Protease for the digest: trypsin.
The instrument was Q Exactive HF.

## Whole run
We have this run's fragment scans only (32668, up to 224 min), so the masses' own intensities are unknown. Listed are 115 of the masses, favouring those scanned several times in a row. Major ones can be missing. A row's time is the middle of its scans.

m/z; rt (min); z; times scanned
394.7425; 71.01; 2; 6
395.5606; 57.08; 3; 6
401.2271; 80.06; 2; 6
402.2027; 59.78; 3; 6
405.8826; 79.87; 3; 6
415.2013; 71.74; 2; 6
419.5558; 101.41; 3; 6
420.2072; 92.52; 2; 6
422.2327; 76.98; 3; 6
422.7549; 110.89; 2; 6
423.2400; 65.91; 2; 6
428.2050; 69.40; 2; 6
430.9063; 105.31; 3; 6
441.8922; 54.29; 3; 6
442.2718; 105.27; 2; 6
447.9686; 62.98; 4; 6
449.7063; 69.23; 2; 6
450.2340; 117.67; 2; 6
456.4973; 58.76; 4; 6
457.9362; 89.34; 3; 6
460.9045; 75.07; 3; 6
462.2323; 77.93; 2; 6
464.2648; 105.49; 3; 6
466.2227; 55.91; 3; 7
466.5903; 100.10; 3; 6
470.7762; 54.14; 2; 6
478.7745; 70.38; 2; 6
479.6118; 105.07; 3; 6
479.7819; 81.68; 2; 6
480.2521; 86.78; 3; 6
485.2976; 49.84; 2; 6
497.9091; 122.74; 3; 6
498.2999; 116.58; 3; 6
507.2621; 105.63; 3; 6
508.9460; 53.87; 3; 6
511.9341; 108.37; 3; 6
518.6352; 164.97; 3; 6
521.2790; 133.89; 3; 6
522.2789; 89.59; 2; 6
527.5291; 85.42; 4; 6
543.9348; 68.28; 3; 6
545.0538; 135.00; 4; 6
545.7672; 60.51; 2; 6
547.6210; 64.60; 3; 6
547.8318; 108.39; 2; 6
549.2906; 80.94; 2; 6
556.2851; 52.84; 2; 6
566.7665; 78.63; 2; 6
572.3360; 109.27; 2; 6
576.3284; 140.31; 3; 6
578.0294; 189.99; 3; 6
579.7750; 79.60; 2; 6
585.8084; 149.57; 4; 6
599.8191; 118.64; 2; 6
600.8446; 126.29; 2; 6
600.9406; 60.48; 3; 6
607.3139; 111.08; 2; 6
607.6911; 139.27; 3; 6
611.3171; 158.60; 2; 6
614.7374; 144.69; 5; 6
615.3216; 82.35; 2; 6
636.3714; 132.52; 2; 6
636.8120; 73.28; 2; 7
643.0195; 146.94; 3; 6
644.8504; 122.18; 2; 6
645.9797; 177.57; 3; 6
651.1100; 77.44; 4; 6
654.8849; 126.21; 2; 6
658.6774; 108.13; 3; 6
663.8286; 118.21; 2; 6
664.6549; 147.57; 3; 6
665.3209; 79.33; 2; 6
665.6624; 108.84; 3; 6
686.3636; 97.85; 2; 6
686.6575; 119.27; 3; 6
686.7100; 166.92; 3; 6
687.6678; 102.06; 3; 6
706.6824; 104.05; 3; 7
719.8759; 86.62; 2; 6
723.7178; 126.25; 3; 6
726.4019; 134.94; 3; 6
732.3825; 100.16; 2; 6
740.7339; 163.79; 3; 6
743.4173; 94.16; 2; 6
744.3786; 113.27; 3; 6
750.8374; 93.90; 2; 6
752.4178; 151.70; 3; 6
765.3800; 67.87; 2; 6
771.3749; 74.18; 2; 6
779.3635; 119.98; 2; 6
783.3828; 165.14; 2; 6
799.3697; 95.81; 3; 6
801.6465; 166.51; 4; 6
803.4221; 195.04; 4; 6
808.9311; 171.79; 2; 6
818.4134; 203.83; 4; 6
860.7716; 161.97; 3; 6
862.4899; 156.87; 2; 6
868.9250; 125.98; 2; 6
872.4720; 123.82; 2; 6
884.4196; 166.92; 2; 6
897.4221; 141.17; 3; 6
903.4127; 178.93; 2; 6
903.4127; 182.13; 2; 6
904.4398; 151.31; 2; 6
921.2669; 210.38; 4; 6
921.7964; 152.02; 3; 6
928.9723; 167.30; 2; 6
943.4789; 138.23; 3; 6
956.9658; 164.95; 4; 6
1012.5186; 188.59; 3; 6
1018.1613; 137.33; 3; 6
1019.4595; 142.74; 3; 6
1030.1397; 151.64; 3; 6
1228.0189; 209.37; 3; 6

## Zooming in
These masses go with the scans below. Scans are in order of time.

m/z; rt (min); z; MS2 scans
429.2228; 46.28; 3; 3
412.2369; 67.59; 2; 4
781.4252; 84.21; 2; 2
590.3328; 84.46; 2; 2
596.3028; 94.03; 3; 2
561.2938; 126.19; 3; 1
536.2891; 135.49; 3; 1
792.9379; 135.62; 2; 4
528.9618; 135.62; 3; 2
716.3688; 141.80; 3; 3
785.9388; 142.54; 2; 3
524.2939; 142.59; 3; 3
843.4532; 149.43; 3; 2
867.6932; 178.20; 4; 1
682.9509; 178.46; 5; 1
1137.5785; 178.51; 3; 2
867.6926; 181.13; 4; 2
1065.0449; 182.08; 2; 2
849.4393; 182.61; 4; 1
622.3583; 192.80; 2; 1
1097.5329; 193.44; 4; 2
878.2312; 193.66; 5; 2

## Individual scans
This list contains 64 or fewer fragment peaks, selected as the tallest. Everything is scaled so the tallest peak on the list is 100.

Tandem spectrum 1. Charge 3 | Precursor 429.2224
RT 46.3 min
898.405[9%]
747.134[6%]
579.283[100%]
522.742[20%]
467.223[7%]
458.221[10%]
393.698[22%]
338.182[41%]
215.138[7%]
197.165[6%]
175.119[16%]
Potential peptides:
#1 KLEEYREYR [very strong, 99%]
Peak labels: 175.12 = y1 +R, 338.18 = y2 +Y, 467.22 = y3 +E, 393.70 = y5^2 +YR, 458.22 = y6^2 +E, 522.74 = y7^2 +E, 579.28 = y8^2 +L, 898.41 = y6-NH3

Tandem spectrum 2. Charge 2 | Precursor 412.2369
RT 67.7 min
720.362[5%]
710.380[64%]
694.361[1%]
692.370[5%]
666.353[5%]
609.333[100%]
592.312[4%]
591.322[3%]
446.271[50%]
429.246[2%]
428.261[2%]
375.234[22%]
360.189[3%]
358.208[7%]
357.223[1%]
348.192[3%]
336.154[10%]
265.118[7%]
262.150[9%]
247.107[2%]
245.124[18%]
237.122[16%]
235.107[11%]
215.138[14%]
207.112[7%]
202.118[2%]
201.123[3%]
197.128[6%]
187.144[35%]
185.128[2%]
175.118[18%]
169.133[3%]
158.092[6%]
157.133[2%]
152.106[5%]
Potential peptides:
#1 LTYAISR [very strong, 98%]
Peak labels: 175.12 = y1 +R, 262.15 = y2 +S, 375.23 = y3 +I, 446.27 = y4 +A, 609.33 = y5 +Y, 710.38 = y6 +T, 215.14 = b2 +LT, 158.09 = y1-NH3, 245.12 = y2-NH3, 357.22 = y3-H2O, 358.21 = y3-NH3, 428.26 = y4-H2O, 429.25 = y4-NH3, 591.32 = y5-H2O, 592.31 = y5-NH3, 692.37 = y6-H2O, 197.13 = b2-H2O, 360.19 = b3-H2O, 187.14 = a2, 157.13 = int(AI-CO), 185.13 = int(AI), 201.12 = int(IS), 207.11 = int(YA-CO), 235.11 = int(YA), 237.12 = int(TY-CO), 247.11 = int(TY-H2O), 265.12 = int(TY), 336.15 = int(TYA), 348.19 = int(YAI)

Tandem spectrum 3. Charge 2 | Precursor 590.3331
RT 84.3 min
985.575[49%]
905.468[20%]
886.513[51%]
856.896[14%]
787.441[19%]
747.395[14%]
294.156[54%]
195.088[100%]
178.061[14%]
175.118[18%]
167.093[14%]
Potential peptides:
#1 GHVVNIGSIAGR [strong, 90%]
Peak labels: 175.12 = y1 +R, 787.44 = y8, 886.51 = y9 +V, 985.58 = y10 +V, 195.09 = b2 +GH, 294.16 = b3 +V, 167.09 = a2

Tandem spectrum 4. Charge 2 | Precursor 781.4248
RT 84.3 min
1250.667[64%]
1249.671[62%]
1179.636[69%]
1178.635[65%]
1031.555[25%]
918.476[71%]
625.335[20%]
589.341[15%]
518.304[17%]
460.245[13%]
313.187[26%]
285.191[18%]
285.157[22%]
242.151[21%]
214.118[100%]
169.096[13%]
Potential peptides:
#1 AAAVAFINNTASQRK [very strong, 99%]
Peak labels: 518.30 = y4, 589.34 = y5 +A, 918.48 = y8 +NNT, 1031.56 = y9 +I, 1178.64 = y10 +F, 1249.67 = y11 +A, 625.34 = y11^2, 214.12 = b3 +AAA, 313.19 = b4 +V, 285.19 = a4, 242.15 = int(AAV), 1179.64 = y10 M+1, 1250.67 = y11 M+1

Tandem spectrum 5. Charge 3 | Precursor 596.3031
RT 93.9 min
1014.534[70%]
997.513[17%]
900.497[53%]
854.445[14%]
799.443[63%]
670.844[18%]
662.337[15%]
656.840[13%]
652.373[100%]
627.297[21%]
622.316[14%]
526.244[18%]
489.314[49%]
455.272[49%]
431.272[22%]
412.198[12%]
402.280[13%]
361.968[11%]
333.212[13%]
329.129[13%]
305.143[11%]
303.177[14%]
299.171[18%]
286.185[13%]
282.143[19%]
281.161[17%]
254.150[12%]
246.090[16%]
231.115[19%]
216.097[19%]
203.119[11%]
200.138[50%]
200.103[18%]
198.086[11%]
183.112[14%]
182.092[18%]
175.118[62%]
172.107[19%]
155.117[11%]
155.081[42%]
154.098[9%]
Potential peptides:
#1 QAVMNTQNTFYSVKR [very strong, 99%]
Peak labels: 175.12 = y1 +R, 402.28 = y3 +VK, 489.31 = y4 +S, 652.37 = y5 +Y, 799.44 = y6 +F, 900.50 = y7 +T, 1014.53 = y8 +N, 622.32 = y10^2 +TQ, 200.10 = b2 +QA, 299.17 = b3 +V, 286.19 = y2-NH3, 997.51 = y8-NH3, 670.84 = y11-NH3^2, 182.09 = b2-H2O, 281.16 = b3-H2O, 282.14 = b3-NH3, 412.20 = b4-H2O, 526.24 = b5-H2O, 627.30 = b6-H2O, 172.11 = a2, 198.09 = int(NT-H2O), 203.12 = int(VM-CO), 216.10 = int(NT), 231.12 = int(VM), 246.09 = int(MN)

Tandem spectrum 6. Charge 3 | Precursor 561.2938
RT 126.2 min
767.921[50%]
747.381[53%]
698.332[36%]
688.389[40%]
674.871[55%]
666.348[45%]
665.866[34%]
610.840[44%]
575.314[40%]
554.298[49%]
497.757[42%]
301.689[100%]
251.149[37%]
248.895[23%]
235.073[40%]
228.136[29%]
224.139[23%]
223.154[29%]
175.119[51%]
Potential peptides:
#1 M[Oxidation]SVQLLYNDALSRR [very strong, 99%]
Peak labels: 175.12 = y1 +R, 301.69 = y5^2, 497.76 = y8^2 +YND, 554.30 = y9^2 +L, 610.84 = y10^2 +L, 674.87 = y11^2 +Q, 767.92 = y13^2 +SV, 235.07 = b2 +M[Oxidation]S, 665.87 = y11-H2O^2, 228.14 = int(VQ)

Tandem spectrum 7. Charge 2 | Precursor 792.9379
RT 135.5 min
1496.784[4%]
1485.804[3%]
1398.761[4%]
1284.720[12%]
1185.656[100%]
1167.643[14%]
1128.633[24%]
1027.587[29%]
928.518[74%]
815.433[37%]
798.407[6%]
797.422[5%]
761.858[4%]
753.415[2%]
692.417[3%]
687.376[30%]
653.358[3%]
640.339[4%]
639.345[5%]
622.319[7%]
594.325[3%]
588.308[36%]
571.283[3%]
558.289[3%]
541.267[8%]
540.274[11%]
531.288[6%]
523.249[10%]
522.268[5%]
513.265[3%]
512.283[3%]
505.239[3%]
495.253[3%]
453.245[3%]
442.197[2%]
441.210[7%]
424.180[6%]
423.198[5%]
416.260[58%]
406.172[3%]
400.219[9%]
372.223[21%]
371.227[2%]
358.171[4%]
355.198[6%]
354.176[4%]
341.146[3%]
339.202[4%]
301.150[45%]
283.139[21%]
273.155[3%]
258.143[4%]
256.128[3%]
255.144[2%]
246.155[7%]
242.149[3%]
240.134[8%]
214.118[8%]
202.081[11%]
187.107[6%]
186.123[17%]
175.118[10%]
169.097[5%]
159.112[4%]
Potential peptides:
#1 VSNVGTVLQVGDGIAR [very strong, 99%]
Peak labels: 175.12 = y1 +R, 246.16 = y2 +A, 416.26 = y4 +GI, 531.29 = y5 +D, 588.31 = y6 +G, 687.38 = y7 +V, 815.43 = y8 +Q, 928.52 = y9 +L, 1027.59 = y10 +V, 1128.63 = y11 +T, 1185.66 = y12 +G, 1284.72 = y13 +V, 1398.76 = y14 +N, 1485.80 = y15 +S, 187.11 = b2 +VS, 301.15 = b3 +N, 400.22 = b4 +V, 558.29 = b6 +GT, 571.28 = y6-NH3, 797.42 = y8-H2O, 798.41 = y8-NH3, 1167.64 = y12-H2O, 169.10 = b2-H2O, 283.14 = b3-H2O, 540.27 = b6-H2O, 639.35 = b7-H2O, 753.42 = b8-NH3, 159.11 = a2, 273.16 = a3, 372.22 = a4, 186.12 = int(NV-CO), 202.08 = int(SN), 214.12 = int(NV), 240.13 = int(VGT-H2O), 242.15 = int(LQ), 258.14 = int(VGT), 358.17 = int(SNVG), 371.23 = int(GTVL)

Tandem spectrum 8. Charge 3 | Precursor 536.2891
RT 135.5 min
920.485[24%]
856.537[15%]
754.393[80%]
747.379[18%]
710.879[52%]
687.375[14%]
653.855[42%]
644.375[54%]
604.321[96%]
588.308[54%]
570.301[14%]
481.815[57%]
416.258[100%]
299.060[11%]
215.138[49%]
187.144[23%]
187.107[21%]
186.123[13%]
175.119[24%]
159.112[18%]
Potential peptides: none found

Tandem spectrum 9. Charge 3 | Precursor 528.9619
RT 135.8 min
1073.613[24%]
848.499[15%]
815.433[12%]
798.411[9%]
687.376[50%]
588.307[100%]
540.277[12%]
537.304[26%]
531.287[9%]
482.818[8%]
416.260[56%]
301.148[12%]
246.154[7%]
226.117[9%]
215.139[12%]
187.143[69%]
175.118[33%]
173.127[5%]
Same neutral mass as scan 7, at another charge and at about the same time. The peaks in common include scan 7's b3, y1, y2, y4, y5, y6, y7 and y8.
Potential peptides:
#1 VSNVGTVLQVGDGIAR [very strong, 99%]
Peak labels: 175.12 = y1 +R, 246.15 = y2 +A, 416.26 = y4 +GI, 531.29 = y5 +D, 588.31 = y6 +G, 687.38 = y7 +V, 815.43 = y8 +Q, 301.15 = b3 +VSN, 798.41 = y8-NH3, 540.28 = b6-H2O

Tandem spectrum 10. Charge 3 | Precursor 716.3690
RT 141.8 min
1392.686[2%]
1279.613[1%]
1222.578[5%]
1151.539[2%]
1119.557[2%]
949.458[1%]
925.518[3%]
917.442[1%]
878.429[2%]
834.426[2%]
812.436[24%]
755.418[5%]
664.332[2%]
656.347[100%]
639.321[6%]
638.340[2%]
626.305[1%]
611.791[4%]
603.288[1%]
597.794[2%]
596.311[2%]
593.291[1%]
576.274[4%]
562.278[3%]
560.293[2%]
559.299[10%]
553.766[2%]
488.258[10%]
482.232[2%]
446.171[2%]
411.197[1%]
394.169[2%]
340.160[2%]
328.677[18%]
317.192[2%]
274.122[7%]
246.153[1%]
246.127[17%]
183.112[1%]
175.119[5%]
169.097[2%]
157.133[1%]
Potential peptides:
#1 C[Carbamidomethyl]LN[Deamidated]GLKETYAALGVPAGNAAR [strong, 95%]
Peak labels: 175.12 = y1 +R, 246.15 = y2 +A, 317.19 = y3 +A, 488.26 = y5 +GN, 559.30 = y6 +A, 656.35 = y7 +P, 328.68 = y7^2, 755.42 = y8 +V, 812.44 = y9 +G, 925.52 = y10 +L, 274.12 = b2 +C[Carbamidomethyl]L, 446.17 = b4 +N[Deamidated]G, 917.44 = b8, 1151.54 = b10 +YA, 576.27 = b10^2, 1222.58 = b11 +A, 611.79 = b11^2, 1392.69 = b13 +LG, 639.32 = y7-NH3, 246.13 = a2, 169.10 = int(PA), 340.16 = int(PAGN), 411.20 = int(PAGNA), 482.23 = int(PAGNAA)

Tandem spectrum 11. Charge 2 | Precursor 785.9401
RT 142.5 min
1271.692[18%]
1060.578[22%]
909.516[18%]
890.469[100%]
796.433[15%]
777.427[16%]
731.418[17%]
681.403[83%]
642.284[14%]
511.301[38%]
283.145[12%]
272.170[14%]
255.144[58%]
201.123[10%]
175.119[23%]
Potential peptides:
#1 SLGTFRLDGIPAAPR [very strong, 99%]
Peak labels: 175.12 = y1 +R, 272.17 = y2 +P, 511.30 = y5 +PAA, 681.40 = y7 +GI, 796.43 = y8 +D, 909.52 = y9 +L, 201.12 = b2 +SL, 890.47 = b8, 1060.58 = b10 +GI, 255.14 = y2-NH3, 777.43 = precursor-NH3^2

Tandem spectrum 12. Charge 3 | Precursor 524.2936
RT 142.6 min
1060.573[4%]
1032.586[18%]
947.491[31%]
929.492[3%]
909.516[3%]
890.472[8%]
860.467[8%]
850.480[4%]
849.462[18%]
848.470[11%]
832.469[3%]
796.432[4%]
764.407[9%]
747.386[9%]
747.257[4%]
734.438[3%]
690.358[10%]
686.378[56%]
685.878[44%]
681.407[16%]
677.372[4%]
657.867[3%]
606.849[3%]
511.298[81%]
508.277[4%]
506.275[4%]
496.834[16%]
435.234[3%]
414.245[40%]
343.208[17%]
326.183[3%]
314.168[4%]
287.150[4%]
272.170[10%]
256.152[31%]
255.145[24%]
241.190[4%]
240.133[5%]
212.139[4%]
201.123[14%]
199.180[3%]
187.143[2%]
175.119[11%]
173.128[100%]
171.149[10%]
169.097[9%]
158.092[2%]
Same neutral mass as scan 11, at another charge and at about the same time. The peaks in common include that scan's b8, b10, y1, y2, y5, y7, y8 and y9.
Potential peptides:
#1 SLGTFRLDGIPAAPR [very strong, 99%]
Peak labels: 175.12 = y1 +R, 272.17 = y2 +P, 343.21 = y3 +A, 414.25 = y4 +A, 511.30 = y5 +P, 256.15 = y5^2, 681.41 = y7 +GI, 796.43 = y8 +D, 909.52 = y9 +L, 606.85 = y11^2 +FR, 685.88 = y13^2 +GT, 201.12 = b2 +SL, 890.47 = b8, 947.49 = b9 +G, 1060.57 = b10 +I, 158.09 = y1-NH3, 255.15 = y2-NH3, 326.18 = y3-NH3, 677.37 = y13-NH3^2, 240.13 = b3-H2O, 173.13 = a2, 1032.59 = a10, 169.10 = int(PA), 686.38 = y13^2 M+1

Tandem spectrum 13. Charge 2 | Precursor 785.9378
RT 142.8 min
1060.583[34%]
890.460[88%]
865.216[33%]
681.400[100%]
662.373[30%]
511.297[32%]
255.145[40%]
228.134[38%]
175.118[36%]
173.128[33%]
Same neutral mass as scan 12, in a different charge state and at about the same time. The peaks in common include that scan's b8, b10, y1, y5 and y7.
Potential peptides:
#1 SLGTFRLDGIPAAPR [strong, 90%]
Peak labels: 175.12 = y1 +R, 511.30 = y5, 681.40 = y7 +GI, 662.37 = b6, 890.46 = b8 +LD, 1060.58 = b10 +GI, 255.15 = y2-NH3, 173.13 = a2

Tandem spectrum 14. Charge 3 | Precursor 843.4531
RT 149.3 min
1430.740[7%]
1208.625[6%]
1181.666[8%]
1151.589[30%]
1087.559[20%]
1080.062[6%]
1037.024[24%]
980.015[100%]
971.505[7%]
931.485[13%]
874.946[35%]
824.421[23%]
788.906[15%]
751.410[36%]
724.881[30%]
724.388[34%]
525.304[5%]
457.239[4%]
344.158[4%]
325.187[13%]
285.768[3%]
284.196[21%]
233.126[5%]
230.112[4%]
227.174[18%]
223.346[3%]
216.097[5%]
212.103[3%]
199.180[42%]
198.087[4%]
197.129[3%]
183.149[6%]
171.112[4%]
Potential peptides: unidentified

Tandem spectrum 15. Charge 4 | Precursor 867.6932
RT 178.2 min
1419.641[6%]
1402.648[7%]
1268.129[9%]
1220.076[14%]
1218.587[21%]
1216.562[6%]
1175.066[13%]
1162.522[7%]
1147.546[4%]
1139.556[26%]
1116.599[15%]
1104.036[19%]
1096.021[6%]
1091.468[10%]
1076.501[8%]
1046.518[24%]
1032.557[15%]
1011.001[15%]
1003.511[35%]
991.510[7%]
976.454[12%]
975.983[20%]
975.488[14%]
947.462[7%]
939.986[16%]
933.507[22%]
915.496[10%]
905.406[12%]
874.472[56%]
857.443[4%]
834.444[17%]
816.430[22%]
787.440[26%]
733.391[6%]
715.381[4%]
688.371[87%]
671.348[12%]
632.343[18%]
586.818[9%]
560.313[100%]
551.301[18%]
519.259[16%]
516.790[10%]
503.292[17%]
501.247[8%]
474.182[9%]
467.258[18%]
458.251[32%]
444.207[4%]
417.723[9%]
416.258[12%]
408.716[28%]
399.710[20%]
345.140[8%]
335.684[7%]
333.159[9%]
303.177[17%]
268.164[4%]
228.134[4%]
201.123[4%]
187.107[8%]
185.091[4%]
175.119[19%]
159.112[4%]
Potential peptides:
#1 [Carbamidomethyl]-M[Oxidation]KSVLSTTVASADLAGRFPSGSDLESVQGSLQR [very weak, 35%]
Peak labels: 175.12 = y1 +R, 303.18 = y2 +Q, 416.26 = y3 +L, 503.29 = y4 +S, 560.31 = y5 +G, 688.37 = y6 +Q, 787.44 = y7 +V, 874.47 = y8 +S, 1003.51 = y9 +E, 1116.60 = y10 +L, 333.16 = b2 +[Carbamidomethyl]-M[Oxidation]K, 519.26 = b4 +SV, 632.34 = b5 +L, 671.35 = y6-NH3, 335.68 = y6-H2O^2, 857.44 = y8-NH3, 501.25 = b4-H2O, 159.11 = int(SV-CO), 185.09 = int(PS), 187.11 = int(SV), 201.12 = int(LS), 228.13 = int(VQ), 345.14 = int(ASAD), 444.21 = int(ESVQ), 458.25 = int(GRFP)

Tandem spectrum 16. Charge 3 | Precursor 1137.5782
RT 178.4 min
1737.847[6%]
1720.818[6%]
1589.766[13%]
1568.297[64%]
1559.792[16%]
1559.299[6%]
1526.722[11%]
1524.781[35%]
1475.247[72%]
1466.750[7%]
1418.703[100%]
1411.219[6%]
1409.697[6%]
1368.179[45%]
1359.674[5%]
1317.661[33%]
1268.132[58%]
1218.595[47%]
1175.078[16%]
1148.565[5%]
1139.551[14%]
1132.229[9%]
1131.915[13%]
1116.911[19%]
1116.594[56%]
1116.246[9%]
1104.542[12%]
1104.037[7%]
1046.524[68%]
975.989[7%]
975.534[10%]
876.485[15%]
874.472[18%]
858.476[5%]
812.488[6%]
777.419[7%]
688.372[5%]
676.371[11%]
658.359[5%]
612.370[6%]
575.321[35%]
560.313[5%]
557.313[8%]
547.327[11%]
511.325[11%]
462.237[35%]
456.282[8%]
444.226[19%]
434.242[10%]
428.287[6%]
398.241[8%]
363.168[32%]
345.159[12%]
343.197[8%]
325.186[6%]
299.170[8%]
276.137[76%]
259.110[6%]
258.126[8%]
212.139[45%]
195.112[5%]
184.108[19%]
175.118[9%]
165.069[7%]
Potential peptides:
#1 M[Oxidation]KSVLSTTVASADLAGRFPSGSDLESVQGSLQR [strong, 85%]
Peak labels: 175.12 = y1 +R, 560.31 = y5, 688.37 = y6 +Q, 874.47 = y8 +SV, 1116.59 = y10 +LE, 1418.70 = y28^2, 1475.25 = y29^2 +L, 1524.78 = y30^2 +V, 1568.30 = y31^2 +S, 276.14 = b2 +M[Oxidation]K, 363.17 = b3 +S, 462.24 = b4 +V, 575.32 = b5 +L, 1409.70 = y28-H2O^2, 1559.30 = y31-H2O^2, 212.14 = b2-CH4SO, 258.13 = b2-H2O, 259.11 = b2-NH3, 299.17 = b3-CH4SO, 345.16 = b3-H2O, 398.24 = b4-CH4SO, 444.23 = b4-H2O, 511.33 = b5-CH4SO, 557.31 = b5-H2O, 1139.55 = b23-NH3^2, 434.24 = a4, 547.33 = a5, 1116.25 = precursor-CH4SO^3, 428.29 = int(KSVL), 1559.79 = y31-H2O^2 M+1

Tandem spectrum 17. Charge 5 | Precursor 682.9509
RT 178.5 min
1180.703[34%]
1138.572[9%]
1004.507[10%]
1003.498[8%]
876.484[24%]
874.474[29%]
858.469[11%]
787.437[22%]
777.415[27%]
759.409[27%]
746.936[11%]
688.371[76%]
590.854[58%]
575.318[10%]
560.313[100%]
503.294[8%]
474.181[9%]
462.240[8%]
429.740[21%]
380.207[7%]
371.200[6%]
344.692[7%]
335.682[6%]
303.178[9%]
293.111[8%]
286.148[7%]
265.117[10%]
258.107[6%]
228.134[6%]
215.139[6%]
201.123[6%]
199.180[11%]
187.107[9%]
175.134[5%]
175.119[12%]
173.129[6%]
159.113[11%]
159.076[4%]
Same neutral mass as scan 16, in a different charge state and at about the same time. Recurring here: that scan's b4, b5, y1, y5, y6 and y8.
Potential peptides:
#1 M[Oxidation]KSVLSTTVASADLAGRFPSGSDLESVQGSLQR [strong, 90%]
Peak labels: 175.12 = y1 +R, 303.18 = y2 +Q, 503.29 = y4 +SL, 560.31 = y5 +G, 688.37 = y6 +Q, 344.69 = y6^2, 787.44 = y7 +V, 874.47 = y8 +S, 1003.50 = y9 +E, 462.24 = b4, 575.32 = b5 +L, 286.15 = y2-NH3, 335.68 = y6-H2O^2, 159.08 = int(AS), 159.11 = int(SV-CO), 173.13 = int(LS-CO), 187.11 = int(SV), 201.12 = int(LS), 228.13 = int(VQ), 1004.51 = y9 M+1

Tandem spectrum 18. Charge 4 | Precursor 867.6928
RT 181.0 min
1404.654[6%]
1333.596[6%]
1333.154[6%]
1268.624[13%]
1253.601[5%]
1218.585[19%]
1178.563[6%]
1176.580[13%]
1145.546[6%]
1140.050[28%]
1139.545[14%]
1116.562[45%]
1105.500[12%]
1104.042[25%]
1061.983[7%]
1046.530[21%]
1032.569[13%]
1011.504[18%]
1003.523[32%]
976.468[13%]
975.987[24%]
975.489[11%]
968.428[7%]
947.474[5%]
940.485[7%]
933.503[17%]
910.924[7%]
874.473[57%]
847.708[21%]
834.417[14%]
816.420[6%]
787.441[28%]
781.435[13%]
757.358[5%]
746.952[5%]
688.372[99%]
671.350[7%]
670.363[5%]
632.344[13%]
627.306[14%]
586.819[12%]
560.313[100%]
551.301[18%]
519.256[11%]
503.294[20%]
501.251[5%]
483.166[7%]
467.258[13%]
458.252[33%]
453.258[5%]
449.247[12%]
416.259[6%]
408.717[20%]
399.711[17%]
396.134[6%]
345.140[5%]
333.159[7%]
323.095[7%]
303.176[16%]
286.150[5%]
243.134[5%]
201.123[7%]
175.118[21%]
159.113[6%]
Potential peptides:
#1 [Carbamidomethyl]-M[Oxidation]KSVLSTTVASADLAGRFPSGSDLESVQGSLQR [very weak, 35%]
#2 M[Oxidation]K[Carbamidomethyl]SVLSTTVASADLAGRFPSGSDLESVQGSLQR [very weak, 5%]
Positional isomers that this scan does not fully resolve.
Peak labels, taking the likeliest candidate: 175.12 = y1 +R, 303.18 = y2 +Q, 416.26 = y3 +L, 503.29 = y4 +S, 560.31 = y5 +G, 688.37 = y6 +Q, 787.44 = y7 +V, 874.47 = y8 +S, 1003.52 = y9 +E, 333.16 = b2 +[Carbamidomethyl]-M[Oxidation]K, 519.26 = b4 +SV, 632.34 = b5 +L, 1176.58 = b23^2, 286.15 = y2-NH3, 670.36 = y6-H2O, 671.35 = y6-NH3, 501.25 = b4-H2O, 201.12 = int(LS), 243.13 = int(LE), 345.14 = int(ASAD), 458.25 = int(GRFP)

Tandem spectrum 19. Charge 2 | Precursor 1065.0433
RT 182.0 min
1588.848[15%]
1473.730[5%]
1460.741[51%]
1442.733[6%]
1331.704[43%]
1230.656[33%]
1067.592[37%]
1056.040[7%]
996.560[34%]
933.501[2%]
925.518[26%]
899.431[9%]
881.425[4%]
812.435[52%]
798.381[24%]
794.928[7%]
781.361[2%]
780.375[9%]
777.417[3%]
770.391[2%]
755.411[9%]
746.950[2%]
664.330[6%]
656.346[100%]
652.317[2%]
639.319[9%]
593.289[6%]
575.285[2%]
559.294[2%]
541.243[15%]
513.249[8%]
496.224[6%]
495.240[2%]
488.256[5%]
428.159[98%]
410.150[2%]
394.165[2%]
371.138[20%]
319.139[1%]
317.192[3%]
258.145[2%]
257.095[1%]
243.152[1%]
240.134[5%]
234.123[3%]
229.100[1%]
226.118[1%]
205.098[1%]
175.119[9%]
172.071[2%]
Against scan 10, the neutral mass is about 18.01 Da lighter. Recurring here: that scan's y1, y3, y5, y6, y7, y8, y9 and y10. Moved by the same mass: scan 10's b4 to 428.16, b8 to 899.43.
Potential peptides:
#1 C[Pyro-carbamidomethyl]LNGLKETYAALGVPAGNAAR [moderate, 75%]
Peak labels: 175.12 = y1 +R, 317.19 = y3 +AA, 488.26 = y5 +GN, 559.29 = y6 +A, 656.35 = y7 +P, 755.41 = y8 +V, 812.44 = y9 +G, 925.52 = y10 +L, 996.56 = y11 +A, 1067.59 = y12 +A, 1230.66 = y13 +Y, 1331.70 = y14 +T, 1460.74 = y15 +E, 1588.85 = y16 +K, 794.93 = y16^2, 257.10 = b2 +C[Pyro-carbamidomethyl]L, 371.14 = b3 +N, 428.16 = b4 +G, 541.24 = b5 +L, 798.38 = b7 +KE, 899.43 = b8 +T, 1473.73 = b14, 639.32 = y7-NH3, 1442.73 = y15-H2O, 410.15 = b4-H2O, 652.32 = b6-NH3, 780.38 = b7-H2O, 781.36 = b7-NH3, 881.43 = b8-H2O, 229.10 = a2, 513.25 = a5, 1056.04 = precursor-H2O^2, 172.07 = int(NG), 226.12 = int(PAG), 240.13 = int(KE-H2O), 258.15 = int(KE)

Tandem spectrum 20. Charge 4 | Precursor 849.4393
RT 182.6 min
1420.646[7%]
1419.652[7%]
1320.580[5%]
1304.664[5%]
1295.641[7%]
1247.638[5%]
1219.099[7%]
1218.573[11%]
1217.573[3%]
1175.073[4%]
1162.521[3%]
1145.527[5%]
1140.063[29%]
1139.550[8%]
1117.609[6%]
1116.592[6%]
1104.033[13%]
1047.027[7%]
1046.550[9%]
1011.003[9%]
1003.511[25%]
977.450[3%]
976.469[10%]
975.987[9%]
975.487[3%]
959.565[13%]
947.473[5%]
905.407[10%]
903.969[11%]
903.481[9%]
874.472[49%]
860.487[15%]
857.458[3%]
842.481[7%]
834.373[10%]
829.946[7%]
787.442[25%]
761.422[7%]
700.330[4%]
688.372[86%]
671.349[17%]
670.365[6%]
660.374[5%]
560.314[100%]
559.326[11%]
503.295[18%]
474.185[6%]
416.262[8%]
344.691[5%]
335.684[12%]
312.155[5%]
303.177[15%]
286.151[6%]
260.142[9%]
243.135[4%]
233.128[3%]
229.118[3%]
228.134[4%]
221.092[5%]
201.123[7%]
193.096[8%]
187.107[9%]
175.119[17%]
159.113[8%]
Against scan 16, the neutral mass is about 15.98 Da lighter. The peaks in common include scan 16's y1, y5, y6, y8 and y10. Shifted by that mass: that scan's b5 to 559.33.
Potential peptides:
#1 MKSVLSTTVASADLAGRFPSGSDLESVQGSLQR [strong, 90%]
Peak labels: 175.12 = y1 +R, 303.18 = y2 +Q, 416.26 = y3 +L, 503.30 = y4 +S, 560.31 = y5 +G, 688.37 = y6 +Q, 344.69 = y6^2, 787.44 = y7 +V, 874.47 = y8 +S, 1003.51 = y9 +E, 1116.59 = y10 +L, 260.14 = b2 +MK, 559.33 = b5 +SVL, 1140.06 = b23^2, 286.15 = y2-NH3, 670.37 = y6-H2O, 671.35 = y6-NH3, 335.68 = y6-H2O^2, 1295.64 = b26-H2O^2, 159.11 = int(SV-CO), 187.11 = int(SV), 201.12 = int(LS), 228.13 = int(VQ), 229.12 = int(DL), 243.14 = int(LE)

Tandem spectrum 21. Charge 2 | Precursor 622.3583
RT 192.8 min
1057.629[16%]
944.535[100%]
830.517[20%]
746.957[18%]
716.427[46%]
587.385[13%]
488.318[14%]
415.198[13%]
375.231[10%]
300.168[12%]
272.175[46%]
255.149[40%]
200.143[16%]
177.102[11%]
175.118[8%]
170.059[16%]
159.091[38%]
Potential peptides:
#1 WLDIEVLSLR [very strong, 99%]
Peak labels: 175.12 = y1 +R, 375.23 = y3 +SL, 488.32 = y4 +L, 587.39 = y5 +V, 716.43 = y6 +E, 944.54 = y8 +DI, 1057.63 = y9 +L, 300.17 = b2 +WL, 415.20 = b3 +D, 272.18 = a2, 159.09 = W immonium

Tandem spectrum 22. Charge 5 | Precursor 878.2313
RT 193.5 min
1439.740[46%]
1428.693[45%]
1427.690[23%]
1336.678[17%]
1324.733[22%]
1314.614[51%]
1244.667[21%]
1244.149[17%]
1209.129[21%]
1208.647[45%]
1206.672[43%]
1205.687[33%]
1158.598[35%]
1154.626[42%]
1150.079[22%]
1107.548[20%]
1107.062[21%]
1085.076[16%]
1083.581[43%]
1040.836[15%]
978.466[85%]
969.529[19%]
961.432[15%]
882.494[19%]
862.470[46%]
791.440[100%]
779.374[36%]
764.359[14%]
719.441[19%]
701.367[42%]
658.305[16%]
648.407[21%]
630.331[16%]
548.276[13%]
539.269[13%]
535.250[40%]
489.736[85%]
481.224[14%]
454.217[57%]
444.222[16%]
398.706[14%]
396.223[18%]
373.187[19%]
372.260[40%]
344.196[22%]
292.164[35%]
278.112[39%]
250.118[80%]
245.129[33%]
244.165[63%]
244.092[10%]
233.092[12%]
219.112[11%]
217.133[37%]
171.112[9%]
Potential peptides:
#1 NYKEPFQAVSSSM[Oxidation]TEDAAVFGGLKNM[Oxidation]IDGLANSYALYKPK [strong, 90%]
Peak labels: 244.17 = y2 +PK, 372.26 = y3 +K, 648.41 = y5 +LY, 719.44 = y6 +A, 882.49 = y7 +Y, 969.53 = y8 +S, 1083.58 = y9 +N, 1154.63 = y10 +A, 1324.73 = y12 +GL, 1439.74 = y13 +D, 1085.08 = y20^2, 1158.60 = y21^2 +F, 1336.68 = y25^2, 278.11 = b2 +NY, 535.25 = b4 +KE, 779.37 = b6 +PF, 454.22 = b7^2 +Q, 978.47 = b8 +A, 489.74 = b8^2, 539.27 = b9^2 +V, 1150.08 = y21-NH3^2, 961.43 = b8-NH3, 481.22 = b8-NH3^2, 250.12 = a2, 171.11 = int(AV), 217.13 = int(PF-CO), 245.13 = int(PF), 292.16 = int(YK), 373.19 = int(PFQ), 444.22 = int(PFQA)

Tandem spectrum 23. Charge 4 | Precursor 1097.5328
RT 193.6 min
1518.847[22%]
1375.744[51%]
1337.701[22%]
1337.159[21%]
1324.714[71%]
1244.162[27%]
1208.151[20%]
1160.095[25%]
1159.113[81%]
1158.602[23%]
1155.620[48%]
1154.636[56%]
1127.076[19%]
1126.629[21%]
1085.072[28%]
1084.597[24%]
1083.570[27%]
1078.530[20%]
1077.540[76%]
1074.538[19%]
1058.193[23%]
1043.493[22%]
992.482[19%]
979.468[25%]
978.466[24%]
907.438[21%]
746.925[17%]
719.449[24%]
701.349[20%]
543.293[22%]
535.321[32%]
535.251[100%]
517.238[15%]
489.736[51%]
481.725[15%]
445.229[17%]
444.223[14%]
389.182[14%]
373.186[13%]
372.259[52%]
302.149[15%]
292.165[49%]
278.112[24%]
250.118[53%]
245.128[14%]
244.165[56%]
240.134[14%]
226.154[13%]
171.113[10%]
Same neutral mass as scan 22, at another charge and at about the same time. Shared peaks include scan 22's y2, y3, y6, y9, y10, y12, y20^2 and y21^2.
Potential peptides:
#1 NYKEPFQAVSSSM[Oxidation]TEDAAVFGGLKNM[Oxidation]IDGLANSYALYKPK [strong, 90%]
Peak labels: 244.17 = y2 +PK, 372.26 = y3 +K, 535.32 = y4 +Y, 719.45 = y6 +AL, 1083.57 = y9 +NSY, 1154.64 = y10 +A, 1324.71 = y12 +GL, 1085.07 = y20^2, 1158.60 = y21^2 +F, 1208.15 = y22^2 +V, 278.11 = b2 +NY, 535.25 = b4 +KE, 907.44 = b7 +PFQ, 978.47 = b8 +A, 489.74 = b8^2, 1077.54 = b9 +V, 1078.53 = b30^3, 226.15 = y2-H2O, 389.18 = b3-NH3, 517.24 = b4-H2O, 250.12 = a2, 171.11 = int(AV), 245.13 = int(PF), 292.17 = int(YK), 373.19 = int(PFQ), 444.22 = int(PFQA), 543.29 = int(PFQAV), 979.47 = b8 M+1

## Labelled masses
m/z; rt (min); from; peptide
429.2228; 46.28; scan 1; KLEEYREYR
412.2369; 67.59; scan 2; LTYAISR
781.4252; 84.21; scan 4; AAAVAFINNTASQRK
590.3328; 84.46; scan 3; GHVVNIGSIAGR
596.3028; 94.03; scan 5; QAVMNTQNTFYSVKR
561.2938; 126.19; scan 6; M[Oxidation]SVQLLYNDALSRR
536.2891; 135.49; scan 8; no label
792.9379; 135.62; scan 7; VSNVGTVLQVGDGIAR
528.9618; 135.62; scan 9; VSNVGTVLQVGDGIAR
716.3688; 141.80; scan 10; C[Carbamidomethyl]LN[Deamidated]GLKETYAALGVPAGNAAR
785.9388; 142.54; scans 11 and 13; SLGTFRLDGIPAAPR
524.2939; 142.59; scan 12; SLGTFRLDGIPAAPR
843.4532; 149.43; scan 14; no label
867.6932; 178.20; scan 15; [Carbamidomethyl]-M[Oxidation]KSVLSTTVASADLAGRFPSGSDLESVQGSLQR (only a guess)
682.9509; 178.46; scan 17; M[Oxidation]KSVLSTTVASADLAGRFPSGSDLESVQGSLQR
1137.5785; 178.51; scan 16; M[Oxidation]KSVLSTTVASADLAGRFPSGSDLESVQGSLQR
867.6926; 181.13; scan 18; [Carbamidomethyl]-M[Oxidation]KSVLSTTVASADLAGRFPSGSDLESVQGSLQR (only a guess)
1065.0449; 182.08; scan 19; C[Pyro-carbamidomethyl]LNGLKETYAALGVPAGNAAR (uncertain)
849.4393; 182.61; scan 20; MKSVLSTTVASADLAGRFPSGSDLESVQGSLQR
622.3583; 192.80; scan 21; WLDIEVLSLR
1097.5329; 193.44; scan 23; NYKEPFQAVSSSM[Oxidation]TEDAAVFGGLKNM[Oxidation]IDGLANSYALYKPK
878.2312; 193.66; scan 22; NYKEPFQAVSSSM[Oxidation]TEDAAVFGGLKNM[Oxidation]IDGLANSYALYKPK